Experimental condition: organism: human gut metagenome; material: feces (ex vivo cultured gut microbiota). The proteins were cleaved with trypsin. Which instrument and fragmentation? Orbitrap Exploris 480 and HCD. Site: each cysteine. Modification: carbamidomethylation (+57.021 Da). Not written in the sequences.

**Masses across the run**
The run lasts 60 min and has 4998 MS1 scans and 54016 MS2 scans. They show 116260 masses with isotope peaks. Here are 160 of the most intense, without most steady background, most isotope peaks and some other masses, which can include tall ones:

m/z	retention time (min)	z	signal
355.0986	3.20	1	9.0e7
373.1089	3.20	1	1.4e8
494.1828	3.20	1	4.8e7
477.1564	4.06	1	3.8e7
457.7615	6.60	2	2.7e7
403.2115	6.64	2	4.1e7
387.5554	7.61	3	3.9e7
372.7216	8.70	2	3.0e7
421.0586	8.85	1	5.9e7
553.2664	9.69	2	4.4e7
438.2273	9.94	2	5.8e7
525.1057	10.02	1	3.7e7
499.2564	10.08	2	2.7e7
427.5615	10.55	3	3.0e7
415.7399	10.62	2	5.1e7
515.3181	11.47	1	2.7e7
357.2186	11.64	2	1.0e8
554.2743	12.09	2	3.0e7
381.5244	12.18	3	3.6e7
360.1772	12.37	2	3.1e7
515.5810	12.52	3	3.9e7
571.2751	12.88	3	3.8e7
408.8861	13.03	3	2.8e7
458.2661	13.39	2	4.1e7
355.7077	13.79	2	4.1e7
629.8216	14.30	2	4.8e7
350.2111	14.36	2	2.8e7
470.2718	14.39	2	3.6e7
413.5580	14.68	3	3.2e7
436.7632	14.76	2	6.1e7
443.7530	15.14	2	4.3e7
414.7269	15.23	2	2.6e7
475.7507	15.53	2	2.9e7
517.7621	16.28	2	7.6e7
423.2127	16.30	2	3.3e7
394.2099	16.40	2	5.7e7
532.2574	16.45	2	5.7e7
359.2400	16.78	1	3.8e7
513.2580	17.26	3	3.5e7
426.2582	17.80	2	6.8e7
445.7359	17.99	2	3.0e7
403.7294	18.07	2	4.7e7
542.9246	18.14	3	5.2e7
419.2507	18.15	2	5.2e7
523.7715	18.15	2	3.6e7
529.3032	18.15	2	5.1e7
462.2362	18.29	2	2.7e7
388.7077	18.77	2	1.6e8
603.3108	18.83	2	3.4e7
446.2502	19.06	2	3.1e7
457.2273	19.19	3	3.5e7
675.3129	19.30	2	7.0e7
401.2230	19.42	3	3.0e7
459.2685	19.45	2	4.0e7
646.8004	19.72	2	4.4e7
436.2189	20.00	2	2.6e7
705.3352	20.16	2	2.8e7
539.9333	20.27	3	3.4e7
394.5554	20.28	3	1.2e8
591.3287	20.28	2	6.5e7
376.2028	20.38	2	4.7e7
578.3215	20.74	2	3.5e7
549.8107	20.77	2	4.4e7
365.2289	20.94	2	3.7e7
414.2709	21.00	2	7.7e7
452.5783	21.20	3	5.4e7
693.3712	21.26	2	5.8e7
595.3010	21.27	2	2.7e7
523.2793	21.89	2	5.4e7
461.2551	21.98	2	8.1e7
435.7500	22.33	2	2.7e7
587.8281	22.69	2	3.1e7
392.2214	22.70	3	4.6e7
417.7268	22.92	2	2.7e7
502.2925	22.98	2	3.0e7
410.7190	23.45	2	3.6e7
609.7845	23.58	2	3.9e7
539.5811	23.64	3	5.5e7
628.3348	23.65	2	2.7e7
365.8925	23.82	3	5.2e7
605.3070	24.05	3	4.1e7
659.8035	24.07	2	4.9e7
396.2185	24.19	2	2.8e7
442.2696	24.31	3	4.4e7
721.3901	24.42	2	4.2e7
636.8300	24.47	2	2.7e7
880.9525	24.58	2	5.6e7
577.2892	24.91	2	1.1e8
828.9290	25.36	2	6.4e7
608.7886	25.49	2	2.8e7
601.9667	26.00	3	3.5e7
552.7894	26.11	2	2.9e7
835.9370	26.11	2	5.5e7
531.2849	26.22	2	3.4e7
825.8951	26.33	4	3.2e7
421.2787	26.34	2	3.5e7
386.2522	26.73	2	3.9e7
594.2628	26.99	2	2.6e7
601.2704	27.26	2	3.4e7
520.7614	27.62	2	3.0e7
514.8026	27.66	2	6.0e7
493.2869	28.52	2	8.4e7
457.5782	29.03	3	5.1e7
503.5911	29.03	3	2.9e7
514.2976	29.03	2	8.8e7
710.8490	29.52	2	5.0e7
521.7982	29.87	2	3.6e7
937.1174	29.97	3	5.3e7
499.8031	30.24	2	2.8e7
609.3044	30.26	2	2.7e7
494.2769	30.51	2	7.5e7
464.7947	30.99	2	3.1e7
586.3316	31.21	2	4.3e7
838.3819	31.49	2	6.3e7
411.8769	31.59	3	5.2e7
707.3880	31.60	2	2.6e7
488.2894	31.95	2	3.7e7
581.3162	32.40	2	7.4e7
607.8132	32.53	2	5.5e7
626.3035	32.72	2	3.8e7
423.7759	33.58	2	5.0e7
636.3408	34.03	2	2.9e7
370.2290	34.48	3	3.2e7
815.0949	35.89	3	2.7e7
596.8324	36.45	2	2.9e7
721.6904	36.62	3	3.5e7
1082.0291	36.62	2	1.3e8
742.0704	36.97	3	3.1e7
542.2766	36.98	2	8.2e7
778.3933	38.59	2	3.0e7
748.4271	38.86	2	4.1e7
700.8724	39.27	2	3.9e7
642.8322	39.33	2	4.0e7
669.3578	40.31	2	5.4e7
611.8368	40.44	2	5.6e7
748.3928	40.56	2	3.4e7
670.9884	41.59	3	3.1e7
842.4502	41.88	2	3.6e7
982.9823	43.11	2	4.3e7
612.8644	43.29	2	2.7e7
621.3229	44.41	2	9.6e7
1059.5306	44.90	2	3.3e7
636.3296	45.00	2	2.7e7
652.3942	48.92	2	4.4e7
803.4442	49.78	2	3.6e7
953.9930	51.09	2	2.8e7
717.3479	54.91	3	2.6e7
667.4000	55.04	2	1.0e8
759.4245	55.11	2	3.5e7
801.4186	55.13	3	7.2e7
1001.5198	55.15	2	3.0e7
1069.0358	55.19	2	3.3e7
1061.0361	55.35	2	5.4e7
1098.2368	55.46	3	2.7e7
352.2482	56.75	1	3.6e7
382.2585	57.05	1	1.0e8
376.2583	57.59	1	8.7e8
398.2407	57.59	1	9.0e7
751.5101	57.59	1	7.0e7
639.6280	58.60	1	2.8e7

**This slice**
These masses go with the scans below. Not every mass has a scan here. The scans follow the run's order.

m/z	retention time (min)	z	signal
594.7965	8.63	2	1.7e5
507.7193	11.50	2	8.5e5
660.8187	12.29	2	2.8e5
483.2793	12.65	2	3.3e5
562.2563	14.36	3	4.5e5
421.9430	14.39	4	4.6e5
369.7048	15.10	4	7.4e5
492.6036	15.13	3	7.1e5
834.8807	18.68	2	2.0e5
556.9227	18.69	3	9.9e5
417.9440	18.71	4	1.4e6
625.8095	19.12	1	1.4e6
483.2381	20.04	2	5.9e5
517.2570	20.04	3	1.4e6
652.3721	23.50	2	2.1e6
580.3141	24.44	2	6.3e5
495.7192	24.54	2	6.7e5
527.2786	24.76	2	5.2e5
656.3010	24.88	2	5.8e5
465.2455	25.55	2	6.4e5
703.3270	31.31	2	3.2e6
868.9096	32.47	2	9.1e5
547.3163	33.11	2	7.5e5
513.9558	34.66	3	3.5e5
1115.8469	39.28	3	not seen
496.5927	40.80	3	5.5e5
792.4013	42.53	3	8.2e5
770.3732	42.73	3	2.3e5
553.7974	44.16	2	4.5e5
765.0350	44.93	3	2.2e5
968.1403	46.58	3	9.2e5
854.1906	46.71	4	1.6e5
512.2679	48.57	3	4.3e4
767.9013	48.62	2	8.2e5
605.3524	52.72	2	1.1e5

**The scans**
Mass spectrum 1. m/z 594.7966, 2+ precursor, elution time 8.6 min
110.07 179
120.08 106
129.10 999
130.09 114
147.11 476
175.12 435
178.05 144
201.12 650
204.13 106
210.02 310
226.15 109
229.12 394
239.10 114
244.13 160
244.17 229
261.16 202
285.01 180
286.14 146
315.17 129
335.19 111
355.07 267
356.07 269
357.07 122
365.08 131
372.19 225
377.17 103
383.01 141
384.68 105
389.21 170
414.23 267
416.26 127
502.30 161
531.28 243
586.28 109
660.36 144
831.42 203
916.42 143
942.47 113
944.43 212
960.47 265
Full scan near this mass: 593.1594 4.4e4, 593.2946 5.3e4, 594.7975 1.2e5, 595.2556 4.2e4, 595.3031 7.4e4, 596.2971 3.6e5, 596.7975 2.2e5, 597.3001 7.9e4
Candidate: VEEGNSAIQNK
Assignment confidence: 99%
Peak identities: 129.10 = y1-18, 130.09 = y1-17, 147.11 = y1, 201.12 = a2, 229.12 = b2, 244.13 = y2-17, 261.16 = y2, 372.19 = y3-17, 389.21 = y3, 502.30 = y4, 586.28 = p-17^2, 660.36 = y6, 831.42 = y8, 942.47 = y9-18, 960.47 = y9

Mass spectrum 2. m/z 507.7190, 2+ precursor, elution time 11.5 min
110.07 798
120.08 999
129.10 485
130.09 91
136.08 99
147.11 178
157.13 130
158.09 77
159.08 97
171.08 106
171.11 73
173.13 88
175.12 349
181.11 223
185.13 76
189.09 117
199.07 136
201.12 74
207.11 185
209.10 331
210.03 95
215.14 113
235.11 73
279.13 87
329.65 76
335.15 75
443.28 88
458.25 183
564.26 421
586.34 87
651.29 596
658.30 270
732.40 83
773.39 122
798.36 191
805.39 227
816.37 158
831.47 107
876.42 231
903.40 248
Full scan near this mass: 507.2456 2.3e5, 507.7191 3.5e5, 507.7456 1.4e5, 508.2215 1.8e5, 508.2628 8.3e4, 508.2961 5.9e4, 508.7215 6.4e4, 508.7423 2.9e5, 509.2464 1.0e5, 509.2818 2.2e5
Candidate: ESFSGTCAR
Assignment confidence: 90%
Peak identities: 120.08 = Imm-F, 158.09 = y1-17, 175.12 = y1, 189.09 = a2, 199.07 = b2-18, 564.26 = y5, 651.29 = y6, 798.36 = y7

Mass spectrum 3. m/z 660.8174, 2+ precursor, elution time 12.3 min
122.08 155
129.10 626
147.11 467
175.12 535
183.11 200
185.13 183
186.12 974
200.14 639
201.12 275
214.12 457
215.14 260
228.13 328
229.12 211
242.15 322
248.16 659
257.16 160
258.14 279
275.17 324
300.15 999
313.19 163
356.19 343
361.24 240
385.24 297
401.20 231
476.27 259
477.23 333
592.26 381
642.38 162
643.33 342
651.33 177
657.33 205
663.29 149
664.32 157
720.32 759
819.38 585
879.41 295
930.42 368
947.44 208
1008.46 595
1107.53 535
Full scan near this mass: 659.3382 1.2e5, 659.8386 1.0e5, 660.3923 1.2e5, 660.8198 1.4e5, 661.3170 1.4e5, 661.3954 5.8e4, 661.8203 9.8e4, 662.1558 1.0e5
Candidate: NVVENTTTAESR
Assignment confidence: 75%
Peak identities: 175.12 = y1, 186.12 = a2, 214.12 = b2, 313.19 = b3, 664.32 = y6, 879.41 = y8, 1008.46 = y9, 1107.53 = y10

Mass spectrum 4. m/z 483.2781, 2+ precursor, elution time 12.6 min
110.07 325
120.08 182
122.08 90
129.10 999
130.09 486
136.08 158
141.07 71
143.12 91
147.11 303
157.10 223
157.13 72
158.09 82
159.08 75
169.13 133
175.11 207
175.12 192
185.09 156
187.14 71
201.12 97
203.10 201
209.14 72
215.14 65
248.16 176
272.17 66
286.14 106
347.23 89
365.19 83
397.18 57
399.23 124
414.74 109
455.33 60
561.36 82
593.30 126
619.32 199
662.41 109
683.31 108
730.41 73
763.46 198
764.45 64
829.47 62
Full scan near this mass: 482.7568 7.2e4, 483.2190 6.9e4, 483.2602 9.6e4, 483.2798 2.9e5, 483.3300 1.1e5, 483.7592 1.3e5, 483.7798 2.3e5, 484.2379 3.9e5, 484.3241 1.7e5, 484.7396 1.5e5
Candidate: TTTTTLVTK
Assignment confidence: 60%
Also possible: TTTTTLISK - 35%
Peak identities, assuming the first: 129.10 = y1-18, 130.09 = y1-17, 147.11 = y1, 175.11 = a2, 185.09 = b2-18, 203.10 = b2, 248.16 = y2, 286.14 = b3-18, 347.23 = y3, 561.36 = y5, 662.41 = y6, 763.46 = y7

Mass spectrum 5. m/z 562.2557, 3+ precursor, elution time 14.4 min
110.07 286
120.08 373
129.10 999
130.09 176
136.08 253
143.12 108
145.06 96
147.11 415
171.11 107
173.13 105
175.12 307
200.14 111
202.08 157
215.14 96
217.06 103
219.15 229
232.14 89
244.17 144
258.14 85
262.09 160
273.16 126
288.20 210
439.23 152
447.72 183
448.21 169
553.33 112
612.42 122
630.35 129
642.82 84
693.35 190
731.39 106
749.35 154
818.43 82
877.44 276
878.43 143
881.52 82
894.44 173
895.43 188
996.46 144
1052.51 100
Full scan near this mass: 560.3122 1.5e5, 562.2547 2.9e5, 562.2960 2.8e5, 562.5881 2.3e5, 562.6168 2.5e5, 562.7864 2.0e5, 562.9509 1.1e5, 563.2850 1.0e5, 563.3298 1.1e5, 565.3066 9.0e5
Candidate: M[Oxidation]NFSHGTPEDHQLR
Assignment confidence: 90%
Peak identities: 110.07 = Imm-H, 120.08 = Imm-F, 175.12 = y1, 262.09 = b2, 288.20 = y2, 447.72 = y7^2, 553.33 = y4, 894.44 = y7, 1052.51 = y9

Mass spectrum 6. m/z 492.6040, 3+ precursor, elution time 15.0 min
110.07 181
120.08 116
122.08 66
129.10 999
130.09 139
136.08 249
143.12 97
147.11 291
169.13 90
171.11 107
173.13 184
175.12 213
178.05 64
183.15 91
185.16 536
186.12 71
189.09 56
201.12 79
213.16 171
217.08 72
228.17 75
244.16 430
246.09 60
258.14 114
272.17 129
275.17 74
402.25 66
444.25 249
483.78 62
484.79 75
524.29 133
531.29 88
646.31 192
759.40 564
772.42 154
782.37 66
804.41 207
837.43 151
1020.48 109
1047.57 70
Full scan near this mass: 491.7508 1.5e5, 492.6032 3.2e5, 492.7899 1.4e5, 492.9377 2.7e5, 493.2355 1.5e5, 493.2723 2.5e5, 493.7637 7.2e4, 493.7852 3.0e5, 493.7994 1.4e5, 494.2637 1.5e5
Candidate: VLSEPLGGAHRDPK
Assignment confidence: 90%
Peak identities: 110.07 = Imm-H, 129.10 = y1-18, 130.09 = y1-17, 147.11 = y1, 185.16 = a2, 213.16 = b2, 244.16 = y2, 524.29 = y10^2, 837.43 = y8, 1047.57 = y10

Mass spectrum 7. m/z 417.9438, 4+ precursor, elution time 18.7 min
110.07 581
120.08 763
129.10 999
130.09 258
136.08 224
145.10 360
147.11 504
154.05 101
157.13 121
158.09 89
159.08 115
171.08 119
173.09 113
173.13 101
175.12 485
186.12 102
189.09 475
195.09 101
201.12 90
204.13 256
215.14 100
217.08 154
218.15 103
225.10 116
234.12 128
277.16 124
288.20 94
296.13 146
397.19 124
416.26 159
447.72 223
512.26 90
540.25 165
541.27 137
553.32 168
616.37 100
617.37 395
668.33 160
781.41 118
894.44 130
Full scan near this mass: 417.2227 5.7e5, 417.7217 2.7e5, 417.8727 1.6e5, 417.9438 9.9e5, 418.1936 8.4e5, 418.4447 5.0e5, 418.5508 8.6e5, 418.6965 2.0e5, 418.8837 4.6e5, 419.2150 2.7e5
Compared with scan 5, this peptide measures about 16.00 Da lighter. The peaks in common include scan 5's y1, y2, y4, y7 and y7^2.
Candidate: MNFSHGTPEDHQLR
Assignment confidence: 99%
Peak identities: 110.07 = Imm-H, 120.08 = Imm-F, 158.09 = y1-17, 175.12 = y1, 277.16 = y4^2, 288.20 = y2, 296.13 = int. HGT, 397.19 = y10^3, 416.26 = y3, 447.72 = y7^2, 553.32 = y4, 668.33 = y5, 894.44 = y7

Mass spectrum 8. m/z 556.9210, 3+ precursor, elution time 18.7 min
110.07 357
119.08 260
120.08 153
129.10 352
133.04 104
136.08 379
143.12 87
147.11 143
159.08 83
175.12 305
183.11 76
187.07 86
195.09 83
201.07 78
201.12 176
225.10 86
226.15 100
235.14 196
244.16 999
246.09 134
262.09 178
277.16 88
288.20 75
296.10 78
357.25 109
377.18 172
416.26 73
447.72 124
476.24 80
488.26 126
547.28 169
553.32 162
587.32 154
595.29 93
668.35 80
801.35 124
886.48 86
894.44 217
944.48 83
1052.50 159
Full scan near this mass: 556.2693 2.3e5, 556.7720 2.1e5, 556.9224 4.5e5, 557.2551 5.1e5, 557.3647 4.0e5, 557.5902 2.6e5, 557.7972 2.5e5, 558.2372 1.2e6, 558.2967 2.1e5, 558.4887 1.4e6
Same neutral mass as scan 7, at another charge and at about the same time. Recurring here: scan 7's y1, y2, y3, y4, y4^2, y5, y7 and y7^2.
Candidate: MNFSHGTPEDHQLR
Assignment confidence: 99%
Peak identities: 110.07 = Imm-H, 120.08 = Imm-F, 175.12 = y1, 246.09 = b2, 277.16 = y4^2, 288.20 = y2, 416.26 = y3, 447.72 = y7^2, 553.32 = y4, 595.29 = y10^2, 668.35 = y5, 894.44 = y7, 1052.50 = y9

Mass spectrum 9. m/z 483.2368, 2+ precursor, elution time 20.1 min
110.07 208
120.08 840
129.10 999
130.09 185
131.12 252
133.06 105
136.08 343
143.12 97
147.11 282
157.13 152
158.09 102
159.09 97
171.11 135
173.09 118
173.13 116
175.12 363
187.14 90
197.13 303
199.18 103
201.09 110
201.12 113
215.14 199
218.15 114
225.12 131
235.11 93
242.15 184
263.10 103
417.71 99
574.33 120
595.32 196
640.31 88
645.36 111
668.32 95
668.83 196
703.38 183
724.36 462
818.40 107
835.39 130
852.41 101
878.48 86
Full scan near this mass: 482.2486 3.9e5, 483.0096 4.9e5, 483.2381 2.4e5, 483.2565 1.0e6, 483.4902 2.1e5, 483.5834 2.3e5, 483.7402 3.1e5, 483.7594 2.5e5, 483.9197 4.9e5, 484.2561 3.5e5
Candidate: FDEAASLGR
Assignment confidence: 85%
Peak identities: 120.08 = Imm-F, 158.09 = y1-17, 175.12 = y1, 235.11 = a2, 263.10 = b2, 574.33 = y6, 703.38 = y7, 818.40 = y8

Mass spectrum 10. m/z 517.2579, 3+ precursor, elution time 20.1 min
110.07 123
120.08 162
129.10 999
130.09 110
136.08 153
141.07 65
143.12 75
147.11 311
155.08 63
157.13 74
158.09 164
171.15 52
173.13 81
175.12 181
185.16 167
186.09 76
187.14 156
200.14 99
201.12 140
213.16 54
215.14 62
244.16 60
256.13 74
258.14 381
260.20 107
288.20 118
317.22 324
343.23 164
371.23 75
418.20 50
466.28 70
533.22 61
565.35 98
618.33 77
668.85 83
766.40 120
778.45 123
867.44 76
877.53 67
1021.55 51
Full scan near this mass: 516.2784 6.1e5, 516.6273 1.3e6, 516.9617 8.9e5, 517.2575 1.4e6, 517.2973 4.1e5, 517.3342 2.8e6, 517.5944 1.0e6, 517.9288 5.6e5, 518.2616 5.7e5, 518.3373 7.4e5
Candidate: NAENDEVNVVYKR
Assignment confidence: 99%
Peak identities: 136.08 = Imm-Y, 158.09 = a2, 175.12 = y1, 186.09 = b2, 466.28 = y3, 565.35 = y4, 618.33 = y10^2, 778.45 = y6, 877.53 = y7

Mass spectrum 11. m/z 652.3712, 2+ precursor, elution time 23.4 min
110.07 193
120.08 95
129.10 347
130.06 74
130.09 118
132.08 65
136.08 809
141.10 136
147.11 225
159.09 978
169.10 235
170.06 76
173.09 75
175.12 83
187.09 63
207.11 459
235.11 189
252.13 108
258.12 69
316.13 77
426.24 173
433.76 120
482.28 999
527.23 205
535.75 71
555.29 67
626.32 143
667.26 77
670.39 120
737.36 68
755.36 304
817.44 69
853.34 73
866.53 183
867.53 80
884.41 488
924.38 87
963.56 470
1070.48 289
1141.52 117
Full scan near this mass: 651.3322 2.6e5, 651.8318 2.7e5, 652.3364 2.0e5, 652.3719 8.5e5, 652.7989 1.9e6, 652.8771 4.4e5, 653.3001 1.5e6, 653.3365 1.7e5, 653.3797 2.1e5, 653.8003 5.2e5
Candidate: ATPAPPVGPALGQK
Assignment confidence: 90%
Peak identities: 129.10 = y1-18, 130.09 = y1-17, 147.11 = y1, 173.09 = b2, 252.13 = b3-18, 433.76 = y9^2, 482.28 = y10^2, 670.39 = y7, 963.56 = y10
Another precursor seems to contribute: YAWEEAEHAAK [z=2] - 235.11 = b2, 426.24 = y4, 555.29 = y5, 626.32 = y6, 755.36 = y7, 884.41 = y8, 1070.48 = y9, 1141.52 = y10

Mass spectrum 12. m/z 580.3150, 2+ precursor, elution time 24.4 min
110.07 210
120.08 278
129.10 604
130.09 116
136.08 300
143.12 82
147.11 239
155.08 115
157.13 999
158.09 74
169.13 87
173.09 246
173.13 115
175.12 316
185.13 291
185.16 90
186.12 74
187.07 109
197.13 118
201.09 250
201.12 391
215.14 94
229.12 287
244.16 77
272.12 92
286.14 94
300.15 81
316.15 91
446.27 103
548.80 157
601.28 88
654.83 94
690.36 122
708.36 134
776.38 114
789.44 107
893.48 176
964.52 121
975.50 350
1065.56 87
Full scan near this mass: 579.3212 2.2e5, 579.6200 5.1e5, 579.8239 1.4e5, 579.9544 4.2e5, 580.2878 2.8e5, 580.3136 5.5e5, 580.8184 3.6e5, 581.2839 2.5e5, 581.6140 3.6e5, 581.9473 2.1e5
Candidate: AIGEVTDVVEK
Assignment confidence: 90%
Peak identities: 129.10 = y1-18, 130.09 = y1-17, 147.11 = y1, 157.13 = a2, 185.13 = b2, 286.14 = int. GEV, 300.15 = int. IGE, 316.15 = int. VTD, 690.36 = y6, 789.44 = y7, 975.50 = y9

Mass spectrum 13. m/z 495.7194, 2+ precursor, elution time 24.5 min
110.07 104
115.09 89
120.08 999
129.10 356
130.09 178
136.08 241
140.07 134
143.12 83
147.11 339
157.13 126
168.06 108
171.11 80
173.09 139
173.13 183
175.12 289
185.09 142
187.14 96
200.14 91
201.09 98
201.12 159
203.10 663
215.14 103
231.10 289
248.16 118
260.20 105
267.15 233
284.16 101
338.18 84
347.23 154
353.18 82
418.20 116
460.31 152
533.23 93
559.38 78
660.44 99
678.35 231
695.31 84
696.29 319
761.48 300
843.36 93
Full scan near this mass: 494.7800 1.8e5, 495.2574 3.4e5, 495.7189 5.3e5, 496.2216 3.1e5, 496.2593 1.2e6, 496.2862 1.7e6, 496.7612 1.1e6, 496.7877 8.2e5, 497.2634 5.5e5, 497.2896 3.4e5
Candidate: FFYDQDR
Assignment confidence: 99%
Peak identities: 120.08 = Imm-F, 136.08 = Imm-Y, 175.12 = y1, 267.15 = a2, 418.20 = y3, 533.23 = y4, 696.29 = y5, 843.36 = y6

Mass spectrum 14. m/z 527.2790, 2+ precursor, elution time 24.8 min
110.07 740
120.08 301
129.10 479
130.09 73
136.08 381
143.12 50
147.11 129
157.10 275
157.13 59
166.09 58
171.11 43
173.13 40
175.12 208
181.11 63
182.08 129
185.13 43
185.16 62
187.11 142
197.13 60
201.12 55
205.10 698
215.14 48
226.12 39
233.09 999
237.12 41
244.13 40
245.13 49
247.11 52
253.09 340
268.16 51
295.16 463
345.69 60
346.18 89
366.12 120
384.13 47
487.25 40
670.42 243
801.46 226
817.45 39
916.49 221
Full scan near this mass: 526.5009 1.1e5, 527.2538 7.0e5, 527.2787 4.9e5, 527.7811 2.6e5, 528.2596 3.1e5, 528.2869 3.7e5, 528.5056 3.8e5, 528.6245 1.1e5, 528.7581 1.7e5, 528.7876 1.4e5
Candidate: HDMPTLLAR
Assignment confidence: 99%
Peak identities: 110.07 = Imm-H, 175.12 = y1, 253.09 = b2, 366.12 = b3-18, 384.13 = b3, 670.42 = y6, 801.46 = y7, 916.49 = y8

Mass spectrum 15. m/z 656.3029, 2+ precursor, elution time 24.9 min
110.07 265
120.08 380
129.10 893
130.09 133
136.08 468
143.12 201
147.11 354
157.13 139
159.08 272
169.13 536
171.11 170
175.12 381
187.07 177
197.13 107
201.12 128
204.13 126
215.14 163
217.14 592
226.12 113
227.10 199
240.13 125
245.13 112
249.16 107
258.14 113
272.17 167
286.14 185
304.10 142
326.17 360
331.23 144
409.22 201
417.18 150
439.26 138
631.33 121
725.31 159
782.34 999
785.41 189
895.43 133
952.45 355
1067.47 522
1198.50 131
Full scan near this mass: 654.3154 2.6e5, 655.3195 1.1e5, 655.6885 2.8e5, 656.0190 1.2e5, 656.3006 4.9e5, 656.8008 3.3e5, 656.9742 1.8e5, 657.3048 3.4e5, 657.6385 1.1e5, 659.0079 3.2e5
Candidate: IMN[Deamidated]GIGGSGDYAR
Assignment confidence: 99%
Peak identities: 136.08 = Imm-Y, 143.12 = int. GI-28, 171.11 = int. GI, 175.12 = y1, 217.14 = a2, 245.13 = b2, 286.14 = int. N[Deamidated]GI, 304.10 = int. MN[Deamidated]G, 409.22 = y3, 417.18 = b4, 725.31 = y7, 782.34 = y8, 895.43 = y9, 952.45 = y10, 1067.47 = y11

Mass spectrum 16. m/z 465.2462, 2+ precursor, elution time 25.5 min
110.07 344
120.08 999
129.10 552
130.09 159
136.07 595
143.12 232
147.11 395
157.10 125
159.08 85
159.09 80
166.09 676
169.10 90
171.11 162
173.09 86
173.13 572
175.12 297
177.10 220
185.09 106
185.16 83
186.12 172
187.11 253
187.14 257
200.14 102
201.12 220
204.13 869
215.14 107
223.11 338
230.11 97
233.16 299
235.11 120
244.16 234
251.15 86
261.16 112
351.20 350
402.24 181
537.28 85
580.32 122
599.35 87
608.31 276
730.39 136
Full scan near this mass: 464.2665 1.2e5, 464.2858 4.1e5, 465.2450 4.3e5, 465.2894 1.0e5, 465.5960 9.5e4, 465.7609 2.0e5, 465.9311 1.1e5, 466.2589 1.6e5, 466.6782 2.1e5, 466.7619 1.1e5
Candidate: TQLHGAVGF
Assignment confidence: 99%
Peak identities: 110.07 = Imm-H, 120.08 = Imm-F, 166.09 = y1, 223.11 = y2, 230.11 = b2, 537.28 = b5, 580.32 = a6, 608.31 = b6

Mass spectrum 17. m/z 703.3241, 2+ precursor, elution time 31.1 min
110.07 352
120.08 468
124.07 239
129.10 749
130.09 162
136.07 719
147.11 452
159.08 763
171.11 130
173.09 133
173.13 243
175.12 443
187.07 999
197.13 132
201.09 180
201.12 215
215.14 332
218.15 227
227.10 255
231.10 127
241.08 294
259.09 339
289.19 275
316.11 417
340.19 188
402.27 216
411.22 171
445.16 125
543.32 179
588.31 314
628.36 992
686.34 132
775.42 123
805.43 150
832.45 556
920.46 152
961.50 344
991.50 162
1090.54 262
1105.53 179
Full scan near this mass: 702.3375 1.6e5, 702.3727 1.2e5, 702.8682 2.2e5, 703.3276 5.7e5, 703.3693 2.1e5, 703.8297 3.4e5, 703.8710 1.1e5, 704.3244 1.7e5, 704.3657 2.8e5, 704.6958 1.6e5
Candidate: DAEEEGFPELAAK
Assignment confidence: 99%
Peak identities: 120.08 = Imm-F, 129.10 = y1-18, 130.09 = y1-17, 147.11 = y1, 159.08 = a2, 173.09 = int. AE-28, 187.07 = b2, 201.09 = int. AE, 201.12 = y2-17, 218.15 = y2, 227.10 = int. PE, 231.10 = int. EE-28, 241.08 = int. EE-18, 259.09 = int. EE, 289.19 = y3, 316.11 = b3, 340.19 = int. PEL, 402.27 = y4, 411.22 = int. PELA, 445.16 = b4, 628.36 = y6, 775.42 = y7, 832.45 = y8, 961.50 = y9, 1090.54 = y10

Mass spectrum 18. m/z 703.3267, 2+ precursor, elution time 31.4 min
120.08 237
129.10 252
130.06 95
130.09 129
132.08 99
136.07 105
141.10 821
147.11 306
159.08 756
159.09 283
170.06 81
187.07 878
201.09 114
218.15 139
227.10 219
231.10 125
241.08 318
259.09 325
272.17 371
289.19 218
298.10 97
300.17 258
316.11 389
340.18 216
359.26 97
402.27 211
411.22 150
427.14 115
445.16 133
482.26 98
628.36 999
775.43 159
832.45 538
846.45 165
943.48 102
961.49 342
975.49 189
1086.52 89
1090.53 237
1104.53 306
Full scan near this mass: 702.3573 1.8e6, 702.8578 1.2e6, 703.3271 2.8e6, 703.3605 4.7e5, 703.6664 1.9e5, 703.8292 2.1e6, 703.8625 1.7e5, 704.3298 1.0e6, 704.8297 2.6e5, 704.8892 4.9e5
The same precursor as scan 17 and at about the same time. The peaks in common include that scan's y2, y3, y4, y6, y7, y8, y9 and y10.
Candidate: DAEEEGFPELAAK
Assignment confidence: 99%
Peak identities: 120.08 = Imm-F, 129.10 = y1-18, 130.09 = y1-17, 147.11 = y1, 159.08 = a2, 187.07 = b2, 201.09 = int. AE, 218.15 = y2, 227.10 = int. PE, 231.10 = int. EE-28, 241.08 = int. EE-18, 259.09 = int. EE, 289.19 = y3, 298.10 = b3-18, 316.11 = b3, 340.18 = int. PEL, 402.27 = y4, 411.22 = int. PELA, 427.14 = b4-18, 445.16 = b4, 482.26 = int. PELAA, 628.36 = y6, 775.43 = y7, 832.45 = y8, 943.48 = y9-18, 961.49 = y9, 1090.53 = y10

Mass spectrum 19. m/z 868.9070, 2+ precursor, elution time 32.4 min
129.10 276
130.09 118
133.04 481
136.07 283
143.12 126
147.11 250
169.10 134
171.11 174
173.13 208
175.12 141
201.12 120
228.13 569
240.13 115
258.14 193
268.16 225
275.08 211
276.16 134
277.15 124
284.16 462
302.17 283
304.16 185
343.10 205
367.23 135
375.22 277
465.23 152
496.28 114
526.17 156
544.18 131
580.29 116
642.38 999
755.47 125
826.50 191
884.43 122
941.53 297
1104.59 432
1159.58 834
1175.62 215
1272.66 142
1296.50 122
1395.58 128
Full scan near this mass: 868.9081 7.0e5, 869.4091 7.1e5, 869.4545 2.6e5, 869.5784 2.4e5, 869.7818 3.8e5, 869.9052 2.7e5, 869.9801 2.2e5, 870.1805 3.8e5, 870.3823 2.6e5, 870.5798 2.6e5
Candidate: EACNSAYDALPAVVEK
Assignment confidence: 99%
Peak identities: 129.10 = y1-18, 130.09 = y1-17, 133.04 = Imm-C(cam), 136.07 = Imm-Y, 147.11 = y1, 258.14 = y2-18, 268.16 = int. PAV, 276.16 = y2, 343.10 = b3-18, 367.23 = int. PAVV, 375.22 = y3, 496.28 = int. PAVVE, 544.18 = b5-18, 642.38 = y6, 826.50 = y8, 941.53 = y9, 1104.59 = y10, 1175.62 = y11

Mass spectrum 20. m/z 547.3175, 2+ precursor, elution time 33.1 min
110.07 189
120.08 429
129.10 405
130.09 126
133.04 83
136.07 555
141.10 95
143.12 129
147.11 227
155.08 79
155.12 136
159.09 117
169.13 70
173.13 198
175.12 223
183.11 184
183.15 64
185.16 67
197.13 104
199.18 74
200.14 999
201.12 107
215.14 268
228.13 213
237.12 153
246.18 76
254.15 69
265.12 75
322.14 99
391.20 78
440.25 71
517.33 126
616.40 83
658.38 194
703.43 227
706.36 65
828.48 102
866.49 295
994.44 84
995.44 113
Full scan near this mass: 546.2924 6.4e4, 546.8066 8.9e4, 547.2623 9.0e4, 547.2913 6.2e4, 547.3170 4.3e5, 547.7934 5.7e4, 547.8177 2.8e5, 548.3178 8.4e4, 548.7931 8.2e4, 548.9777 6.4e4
Candidate: NLYSVGTLVK
Assignment confidence: 99%
Peak identities: 129.10 = y1-18, 130.09 = y1-17, 136.07 = Imm-Y, 147.11 = y1, 197.13 = int. TL-18, 200.14 = a2, 215.14 = int. TL, 228.13 = b2, 246.18 = y2, 391.20 = b3, 517.33 = y5, 616.40 = y6, 703.43 = y7, 866.49 = y8

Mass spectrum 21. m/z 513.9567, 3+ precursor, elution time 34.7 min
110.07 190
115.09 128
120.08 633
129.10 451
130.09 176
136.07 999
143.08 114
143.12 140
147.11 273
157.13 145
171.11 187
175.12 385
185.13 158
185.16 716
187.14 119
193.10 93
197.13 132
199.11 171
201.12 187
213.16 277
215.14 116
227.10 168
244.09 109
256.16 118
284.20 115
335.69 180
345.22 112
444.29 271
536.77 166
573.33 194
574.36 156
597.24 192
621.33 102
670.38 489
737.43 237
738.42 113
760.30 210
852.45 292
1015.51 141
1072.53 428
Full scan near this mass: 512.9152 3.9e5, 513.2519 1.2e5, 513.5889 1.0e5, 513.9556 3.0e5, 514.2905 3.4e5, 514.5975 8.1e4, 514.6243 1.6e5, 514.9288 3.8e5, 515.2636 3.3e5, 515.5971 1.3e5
Candidate: VIAALGYDYALSKR
Assignment confidence: 99%
Peak identities: 115.09 = int. AA-28, 136.07 = Imm-Y, 143.08 = int. AA, 143.12 = int. LG-28, 171.11 = int. LG, 175.12 = y1, 185.16 = a2, 201.12 = int. LS, 213.16 = b2, 256.16 = int. IAA, 284.20 = b3, 536.77 = y9^2, 574.36 = y5, 670.38 = b7-18, 737.43 = y6, 852.45 = y7, 1015.51 = y8, 1072.53 = y9

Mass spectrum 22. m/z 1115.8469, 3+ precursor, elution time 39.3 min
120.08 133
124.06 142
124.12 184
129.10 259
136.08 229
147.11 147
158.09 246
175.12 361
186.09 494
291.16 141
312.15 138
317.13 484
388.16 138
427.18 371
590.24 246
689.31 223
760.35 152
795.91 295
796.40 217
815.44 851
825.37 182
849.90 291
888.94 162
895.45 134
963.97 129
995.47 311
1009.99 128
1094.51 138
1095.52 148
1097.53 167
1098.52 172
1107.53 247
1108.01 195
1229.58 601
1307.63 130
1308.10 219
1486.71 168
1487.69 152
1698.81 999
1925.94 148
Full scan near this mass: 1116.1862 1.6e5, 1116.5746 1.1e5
Candidate: NAMADGTAPDVDYVAGVPDSGLPHGIGYANESGK
Assignment confidence: 90%
Peak identities: 129.10 = y1-18, 136.08 = Imm-Y, 147.11 = y1, 158.09 = a2, 186.09 = b2, 291.16 = y3, 312.15 = int. PDV, 317.13 = b3, 388.16 = b4, 427.18 = int. PDVD, 590.24 = int. PDVDY, 689.31 = int. PDVDYV, 825.37 = y8, 849.90 = y17^2, 995.47 = y10, 1229.58 = y12, 1307.63 = y26^2, 1486.71 = y15, 1698.81 = y17, 1925.94 = y20

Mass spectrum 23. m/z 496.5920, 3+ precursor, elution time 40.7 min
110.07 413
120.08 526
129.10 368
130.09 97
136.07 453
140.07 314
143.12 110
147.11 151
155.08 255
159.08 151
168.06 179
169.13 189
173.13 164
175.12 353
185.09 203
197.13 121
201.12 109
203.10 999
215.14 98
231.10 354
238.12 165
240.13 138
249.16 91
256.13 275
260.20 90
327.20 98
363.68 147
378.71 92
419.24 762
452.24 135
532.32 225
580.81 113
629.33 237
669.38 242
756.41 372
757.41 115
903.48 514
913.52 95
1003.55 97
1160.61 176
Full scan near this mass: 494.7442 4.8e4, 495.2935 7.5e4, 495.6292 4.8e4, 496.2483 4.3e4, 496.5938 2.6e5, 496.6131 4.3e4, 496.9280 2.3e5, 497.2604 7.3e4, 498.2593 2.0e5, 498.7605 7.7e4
Candidate: TEPGTVFSHLPFR
Assignment confidence: 99%
Peak identities: 110.07 = Imm-H, 120.08 = Imm-F, 155.08 = int. PG, 159.08 = int. GT, 173.13 = int. TV-28, 175.12 = y1, 201.12 = int. TV, 203.10 = a2, 231.10 = b2, 238.12 = int. PGT-18, 256.13 = int. PGT, 378.71 = y6^2, 419.24 = y3, 452.24 = y7^2, 532.32 = y4, 580.81 = y10^2, 629.33 = y11^2, 669.38 = y5, 756.41 = y6, 903.48 = y7, 1160.61 = y10

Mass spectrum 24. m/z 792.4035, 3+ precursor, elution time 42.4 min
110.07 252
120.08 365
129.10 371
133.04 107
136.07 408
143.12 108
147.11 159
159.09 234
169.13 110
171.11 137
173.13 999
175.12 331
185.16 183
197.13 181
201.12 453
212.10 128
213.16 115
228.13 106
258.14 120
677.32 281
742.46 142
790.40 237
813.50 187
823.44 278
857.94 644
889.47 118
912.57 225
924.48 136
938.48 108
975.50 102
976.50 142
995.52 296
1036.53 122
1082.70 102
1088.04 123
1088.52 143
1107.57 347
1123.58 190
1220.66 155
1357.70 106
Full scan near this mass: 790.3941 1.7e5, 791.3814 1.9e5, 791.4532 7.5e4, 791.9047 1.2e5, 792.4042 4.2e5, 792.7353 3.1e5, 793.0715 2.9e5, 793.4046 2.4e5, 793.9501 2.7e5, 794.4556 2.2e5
Candidate: SLGTAACPPYHIAFVIGGTSAER
Assignment confidence: 90%
Peak identities: 110.07 = Imm-H, 120.08 = Imm-F, 133.04 = Imm-C(cam), 136.07 = Imm-Y, 143.12 = int. LG-28, 171.11 = int. LG, 173.13 = a2, 175.12 = y1, 185.16 = int. VI-28, 201.12 = b2, 213.16 = int. VI, 228.13 = int. IGG, 258.14 = b3, 677.32 = y7, 790.40 = y8, 857.94 = y16^2, 889.47 = y9, 1036.53 = y10, 1107.57 = y11, 1220.66 = y12, 1357.70 = y13

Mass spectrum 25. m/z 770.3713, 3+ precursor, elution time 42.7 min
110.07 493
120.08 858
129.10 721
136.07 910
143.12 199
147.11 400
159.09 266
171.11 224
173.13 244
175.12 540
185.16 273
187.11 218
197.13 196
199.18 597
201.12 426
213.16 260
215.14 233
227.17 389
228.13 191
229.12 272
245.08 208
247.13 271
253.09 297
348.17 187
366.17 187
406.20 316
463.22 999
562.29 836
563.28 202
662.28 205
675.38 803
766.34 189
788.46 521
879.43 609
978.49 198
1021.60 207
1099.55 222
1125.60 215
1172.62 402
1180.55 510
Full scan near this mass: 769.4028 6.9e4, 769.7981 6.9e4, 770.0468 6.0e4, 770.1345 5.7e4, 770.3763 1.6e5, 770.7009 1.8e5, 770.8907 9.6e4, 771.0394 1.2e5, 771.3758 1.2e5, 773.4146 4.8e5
Candidate: AM[Oxidation]SDAGLSNSDIDEVILVGGSSR
Assignment confidence: 90%
Peak identities: 175.12 = y1, 406.20 = y4, 463.22 = y5, 562.29 = y6, 662.28 = b7, 675.38 = y7, 788.46 = y8

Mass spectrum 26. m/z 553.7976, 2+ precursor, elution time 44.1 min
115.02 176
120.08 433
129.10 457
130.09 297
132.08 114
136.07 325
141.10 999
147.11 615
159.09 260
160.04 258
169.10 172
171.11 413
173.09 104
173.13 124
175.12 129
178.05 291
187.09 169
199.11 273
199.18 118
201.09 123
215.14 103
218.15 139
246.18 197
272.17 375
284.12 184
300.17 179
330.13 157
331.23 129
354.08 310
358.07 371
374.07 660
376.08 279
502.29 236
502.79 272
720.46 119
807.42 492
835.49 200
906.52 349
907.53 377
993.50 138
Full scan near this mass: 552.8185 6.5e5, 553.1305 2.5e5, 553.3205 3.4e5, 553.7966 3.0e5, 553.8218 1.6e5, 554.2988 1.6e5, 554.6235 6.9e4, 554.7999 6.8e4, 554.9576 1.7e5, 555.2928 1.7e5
Candidate: LWAEEFLAK
Assignment confidence: 99%
Peak identities: 120.08 = Imm-F, 129.10 = y1-18, 130.09 = y1-17, 147.11 = y1, 159.09 = Imm-W, 218.15 = y2, 272.17 = a2, 300.17 = b2, 330.13 = int. AEE, 331.23 = y3, 807.42 = y7, 993.50 = y8

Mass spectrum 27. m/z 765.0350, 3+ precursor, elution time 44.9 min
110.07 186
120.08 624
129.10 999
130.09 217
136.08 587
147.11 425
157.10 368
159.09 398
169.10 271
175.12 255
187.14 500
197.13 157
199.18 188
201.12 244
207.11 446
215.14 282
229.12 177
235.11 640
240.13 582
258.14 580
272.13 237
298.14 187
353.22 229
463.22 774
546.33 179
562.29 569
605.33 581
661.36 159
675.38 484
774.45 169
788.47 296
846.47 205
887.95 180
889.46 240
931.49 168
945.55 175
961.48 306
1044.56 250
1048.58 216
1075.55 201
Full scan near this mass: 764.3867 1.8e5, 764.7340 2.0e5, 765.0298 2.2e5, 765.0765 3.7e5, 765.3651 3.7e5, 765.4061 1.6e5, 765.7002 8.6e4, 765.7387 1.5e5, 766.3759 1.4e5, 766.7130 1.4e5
Against scan 25, the neutral mass is about 16.01 Da lighter. Recurring here: that scan's y1, y5, y6, y7 and y8.
Candidate: AMSDAGLSNSDIDEVILVGGSSR
Assignment confidence: 60%
Peak identities: 175.12 = y1, 463.22 = y5, 562.29 = y6, 675.38 = y7, 788.47 = y8

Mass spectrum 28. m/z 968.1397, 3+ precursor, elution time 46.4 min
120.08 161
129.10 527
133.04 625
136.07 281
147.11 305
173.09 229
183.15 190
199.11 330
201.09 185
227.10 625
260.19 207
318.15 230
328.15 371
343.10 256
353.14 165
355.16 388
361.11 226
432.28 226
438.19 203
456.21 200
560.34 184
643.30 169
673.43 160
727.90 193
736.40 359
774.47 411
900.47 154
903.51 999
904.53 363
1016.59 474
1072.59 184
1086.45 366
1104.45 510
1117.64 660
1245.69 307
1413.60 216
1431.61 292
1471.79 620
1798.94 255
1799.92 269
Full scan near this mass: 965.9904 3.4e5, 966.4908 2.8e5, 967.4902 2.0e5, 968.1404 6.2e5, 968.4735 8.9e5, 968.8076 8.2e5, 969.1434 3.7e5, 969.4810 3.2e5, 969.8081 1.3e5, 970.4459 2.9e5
Candidate: EACTGEEAKQPETPEQTIETLQTALK
Assignment confidence: 99%
Peak identities: 129.10 = y1-18, 133.04 = Imm-C(cam), 147.11 = y1, 173.09 = a2, 199.11 = int. TP, 201.09 = b2, 227.10 = int. PE, 260.19 = y2, 328.15 = int. PET, 343.10 = b3-18, 355.16 = int. QPE, 361.11 = b3, 432.28 = y4, 456.21 = int. QPET, 560.34 = y5, 673.43 = y6, 736.40 = y13^2, 774.47 = y7, 903.51 = y8, 1016.59 = y9, 1086.45 = b10-18, 1104.45 = b10, 1117.64 = y10, 1245.69 = y11, 1413.60 = b13-18, 1431.61 = b13, 1471.79 = y13, 1798.94 = y16

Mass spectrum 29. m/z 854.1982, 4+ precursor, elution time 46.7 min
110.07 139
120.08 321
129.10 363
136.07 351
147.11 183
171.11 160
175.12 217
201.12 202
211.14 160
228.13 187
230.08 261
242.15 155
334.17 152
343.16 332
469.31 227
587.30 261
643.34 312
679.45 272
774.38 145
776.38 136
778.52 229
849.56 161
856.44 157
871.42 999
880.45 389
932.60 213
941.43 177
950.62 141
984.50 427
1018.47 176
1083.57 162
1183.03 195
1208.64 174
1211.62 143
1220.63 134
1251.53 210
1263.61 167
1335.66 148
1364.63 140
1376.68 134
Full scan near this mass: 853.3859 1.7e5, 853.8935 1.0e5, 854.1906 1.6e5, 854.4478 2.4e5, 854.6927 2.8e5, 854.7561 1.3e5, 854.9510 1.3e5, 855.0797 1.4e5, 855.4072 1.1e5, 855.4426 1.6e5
Candidate: KLNIPIVATVDTNCDPDVIDHVIPANDDAIR
Assignment confidence: 90%
Peak identities: 110.07 = Imm-H, 171.11 = int. VA, 175.12 = y1, 201.12 = int. TV, 211.14 = int. IP, 228.13 = int. LN, 230.08 = int. ND, 469.31 = b4, 587.30 = y16^3, 679.45 = b6, 774.38 = y7, 778.52 = b7, 849.56 = b8, 871.42 = y8, 880.45 = y16^2, 932.60 = b9-18, 950.62 = b9, 984.50 = y9, 1083.57 = y10, 1183.03 = y21^2, 1220.63 = y11, 1335.66 = y12

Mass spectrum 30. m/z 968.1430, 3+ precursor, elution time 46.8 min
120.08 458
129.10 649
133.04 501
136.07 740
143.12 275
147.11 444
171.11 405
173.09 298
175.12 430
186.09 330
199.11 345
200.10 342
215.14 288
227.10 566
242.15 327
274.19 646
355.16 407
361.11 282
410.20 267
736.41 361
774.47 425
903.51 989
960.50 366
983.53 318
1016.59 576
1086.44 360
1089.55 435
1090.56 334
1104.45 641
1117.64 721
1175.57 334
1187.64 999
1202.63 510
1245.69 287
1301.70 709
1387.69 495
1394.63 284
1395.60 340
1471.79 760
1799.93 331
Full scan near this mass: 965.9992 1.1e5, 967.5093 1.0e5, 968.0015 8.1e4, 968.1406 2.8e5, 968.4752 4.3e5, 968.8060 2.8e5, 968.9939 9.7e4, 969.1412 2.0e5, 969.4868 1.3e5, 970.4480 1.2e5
Same precursor as scan 28 and at about the same time. Shared peaks include that scan's b10, y1, y7, y8, y9, y10, y11 and y13.
Candidate: EACTGEEAKQPETPEQTIETLQTALK
Assignment confidence: 90%
Peak identities: 129.10 = y1-18, 133.04 = Imm-C(cam), 147.11 = y1, 173.09 = a2, 355.16 = int. QPE, 361.11 = b3, 774.47 = y7, 903.51 = y8, 1016.59 = y9, 1086.44 = b10-18, 1104.45 = b10, 1117.64 = y10, 1245.69 = y11, 1471.79 = y13

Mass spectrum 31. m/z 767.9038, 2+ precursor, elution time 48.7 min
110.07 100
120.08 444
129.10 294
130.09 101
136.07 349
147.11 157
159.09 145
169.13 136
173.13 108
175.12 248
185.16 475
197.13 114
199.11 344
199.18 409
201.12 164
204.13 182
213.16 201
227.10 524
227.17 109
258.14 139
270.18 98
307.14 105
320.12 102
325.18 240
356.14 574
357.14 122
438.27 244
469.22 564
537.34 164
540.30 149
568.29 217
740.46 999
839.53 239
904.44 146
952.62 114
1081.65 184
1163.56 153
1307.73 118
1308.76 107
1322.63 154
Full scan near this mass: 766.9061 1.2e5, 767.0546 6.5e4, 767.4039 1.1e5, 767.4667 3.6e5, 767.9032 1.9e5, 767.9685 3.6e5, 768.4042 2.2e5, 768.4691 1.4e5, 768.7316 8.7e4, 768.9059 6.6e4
Candidate: IVGFDVDLANALCK
Assignment confidence: 90%
Peak identities: 120.08 = Imm-F, 129.10 = y1-18, 130.09 = y1-17, 147.11 = y1, 185.16 = a2, 213.16 = b2, 270.18 = b3, 307.14 = y2, 904.44 = y8, 1322.63 = y12

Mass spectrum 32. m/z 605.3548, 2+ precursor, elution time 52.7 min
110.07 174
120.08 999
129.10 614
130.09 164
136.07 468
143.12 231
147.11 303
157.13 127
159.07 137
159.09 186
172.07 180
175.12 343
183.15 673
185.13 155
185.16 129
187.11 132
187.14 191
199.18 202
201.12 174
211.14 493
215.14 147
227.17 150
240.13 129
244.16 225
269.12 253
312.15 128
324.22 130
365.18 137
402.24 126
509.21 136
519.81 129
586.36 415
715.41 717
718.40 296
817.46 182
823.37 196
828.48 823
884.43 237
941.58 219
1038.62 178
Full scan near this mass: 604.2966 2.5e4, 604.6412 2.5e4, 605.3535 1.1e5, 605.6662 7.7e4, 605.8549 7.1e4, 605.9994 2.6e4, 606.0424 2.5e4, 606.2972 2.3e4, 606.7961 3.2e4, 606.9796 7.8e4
Candidate: GNPLLEAILNR
Assignment confidence: 90%
Peak identities: 172.07 = b2, 175.12 = y1, 269.12 = b3, 324.22 = int. PLL, 365.18 = b4-17, 402.24 = y3, 519.81 = y9^2, 586.36 = y5, 715.41 = y6, 828.48 = y7, 941.58 = y8, 1038.62 = y9

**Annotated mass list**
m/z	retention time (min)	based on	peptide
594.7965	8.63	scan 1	VEEGNSAIQNK
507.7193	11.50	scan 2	ESFSGTCAR
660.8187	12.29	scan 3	NVVENTTTAESR (uncertain)
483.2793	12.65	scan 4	TTTTTLVTK (uncertain)
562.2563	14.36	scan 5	M[Oxidation]NFSHGTPEDHQLR
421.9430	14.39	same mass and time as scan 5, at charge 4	M[Oxidation]NFSHGTPEDHQLR
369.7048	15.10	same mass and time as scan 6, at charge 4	VLSEPLGGAHRDPK
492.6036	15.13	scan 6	VLSEPLGGAHRDPK
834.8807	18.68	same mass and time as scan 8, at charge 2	MNFSHGTPEDHQLR
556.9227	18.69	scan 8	MNFSHGTPEDHQLR
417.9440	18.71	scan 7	MNFSHGTPEDHQLR
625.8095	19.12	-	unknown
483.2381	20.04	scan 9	FDEAASLGR
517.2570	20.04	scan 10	NAENDEVNVVYKR
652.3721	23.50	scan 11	ATPAPPVGPALGQK
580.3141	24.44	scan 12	AIGEVTDVVEK
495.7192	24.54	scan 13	FFYDQDR
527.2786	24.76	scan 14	HDMPTLLAR
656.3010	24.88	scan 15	IMN[Deamidated]GIGGSGDYAR
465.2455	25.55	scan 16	TQLHGAVGF
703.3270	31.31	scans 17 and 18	DAEEEGFPELAAK
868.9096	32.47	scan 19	EACNSAYDALPAVVEK
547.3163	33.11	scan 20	NLYSVGTLVK
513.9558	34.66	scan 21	VIAALGYDYALSKR
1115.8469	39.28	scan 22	NAMADGTAPDVDYVAGVPDSGLPHGIGYANESGK
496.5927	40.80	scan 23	TEPGTVFSHLPFR
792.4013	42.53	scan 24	SLGTAACPPYHIAFVIGGTSAER
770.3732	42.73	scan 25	AM[Oxidation]SDAGLSNSDIDEVILVGGSSR
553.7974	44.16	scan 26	LWAEEFLAK
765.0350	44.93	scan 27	AMSDAGLSNSDIDEVILVGGSSR (uncertain)
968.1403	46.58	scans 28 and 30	EACTGEEAKQPETPEQTIETLQTALK
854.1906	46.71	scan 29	KLNIPIVATVDTNCDPDVIDHVIPANDDAIR
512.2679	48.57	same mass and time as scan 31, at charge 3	IVGFDVDLANALCK
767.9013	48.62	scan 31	IVGFDVDLANALCK
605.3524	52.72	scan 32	GNPLLEAILNR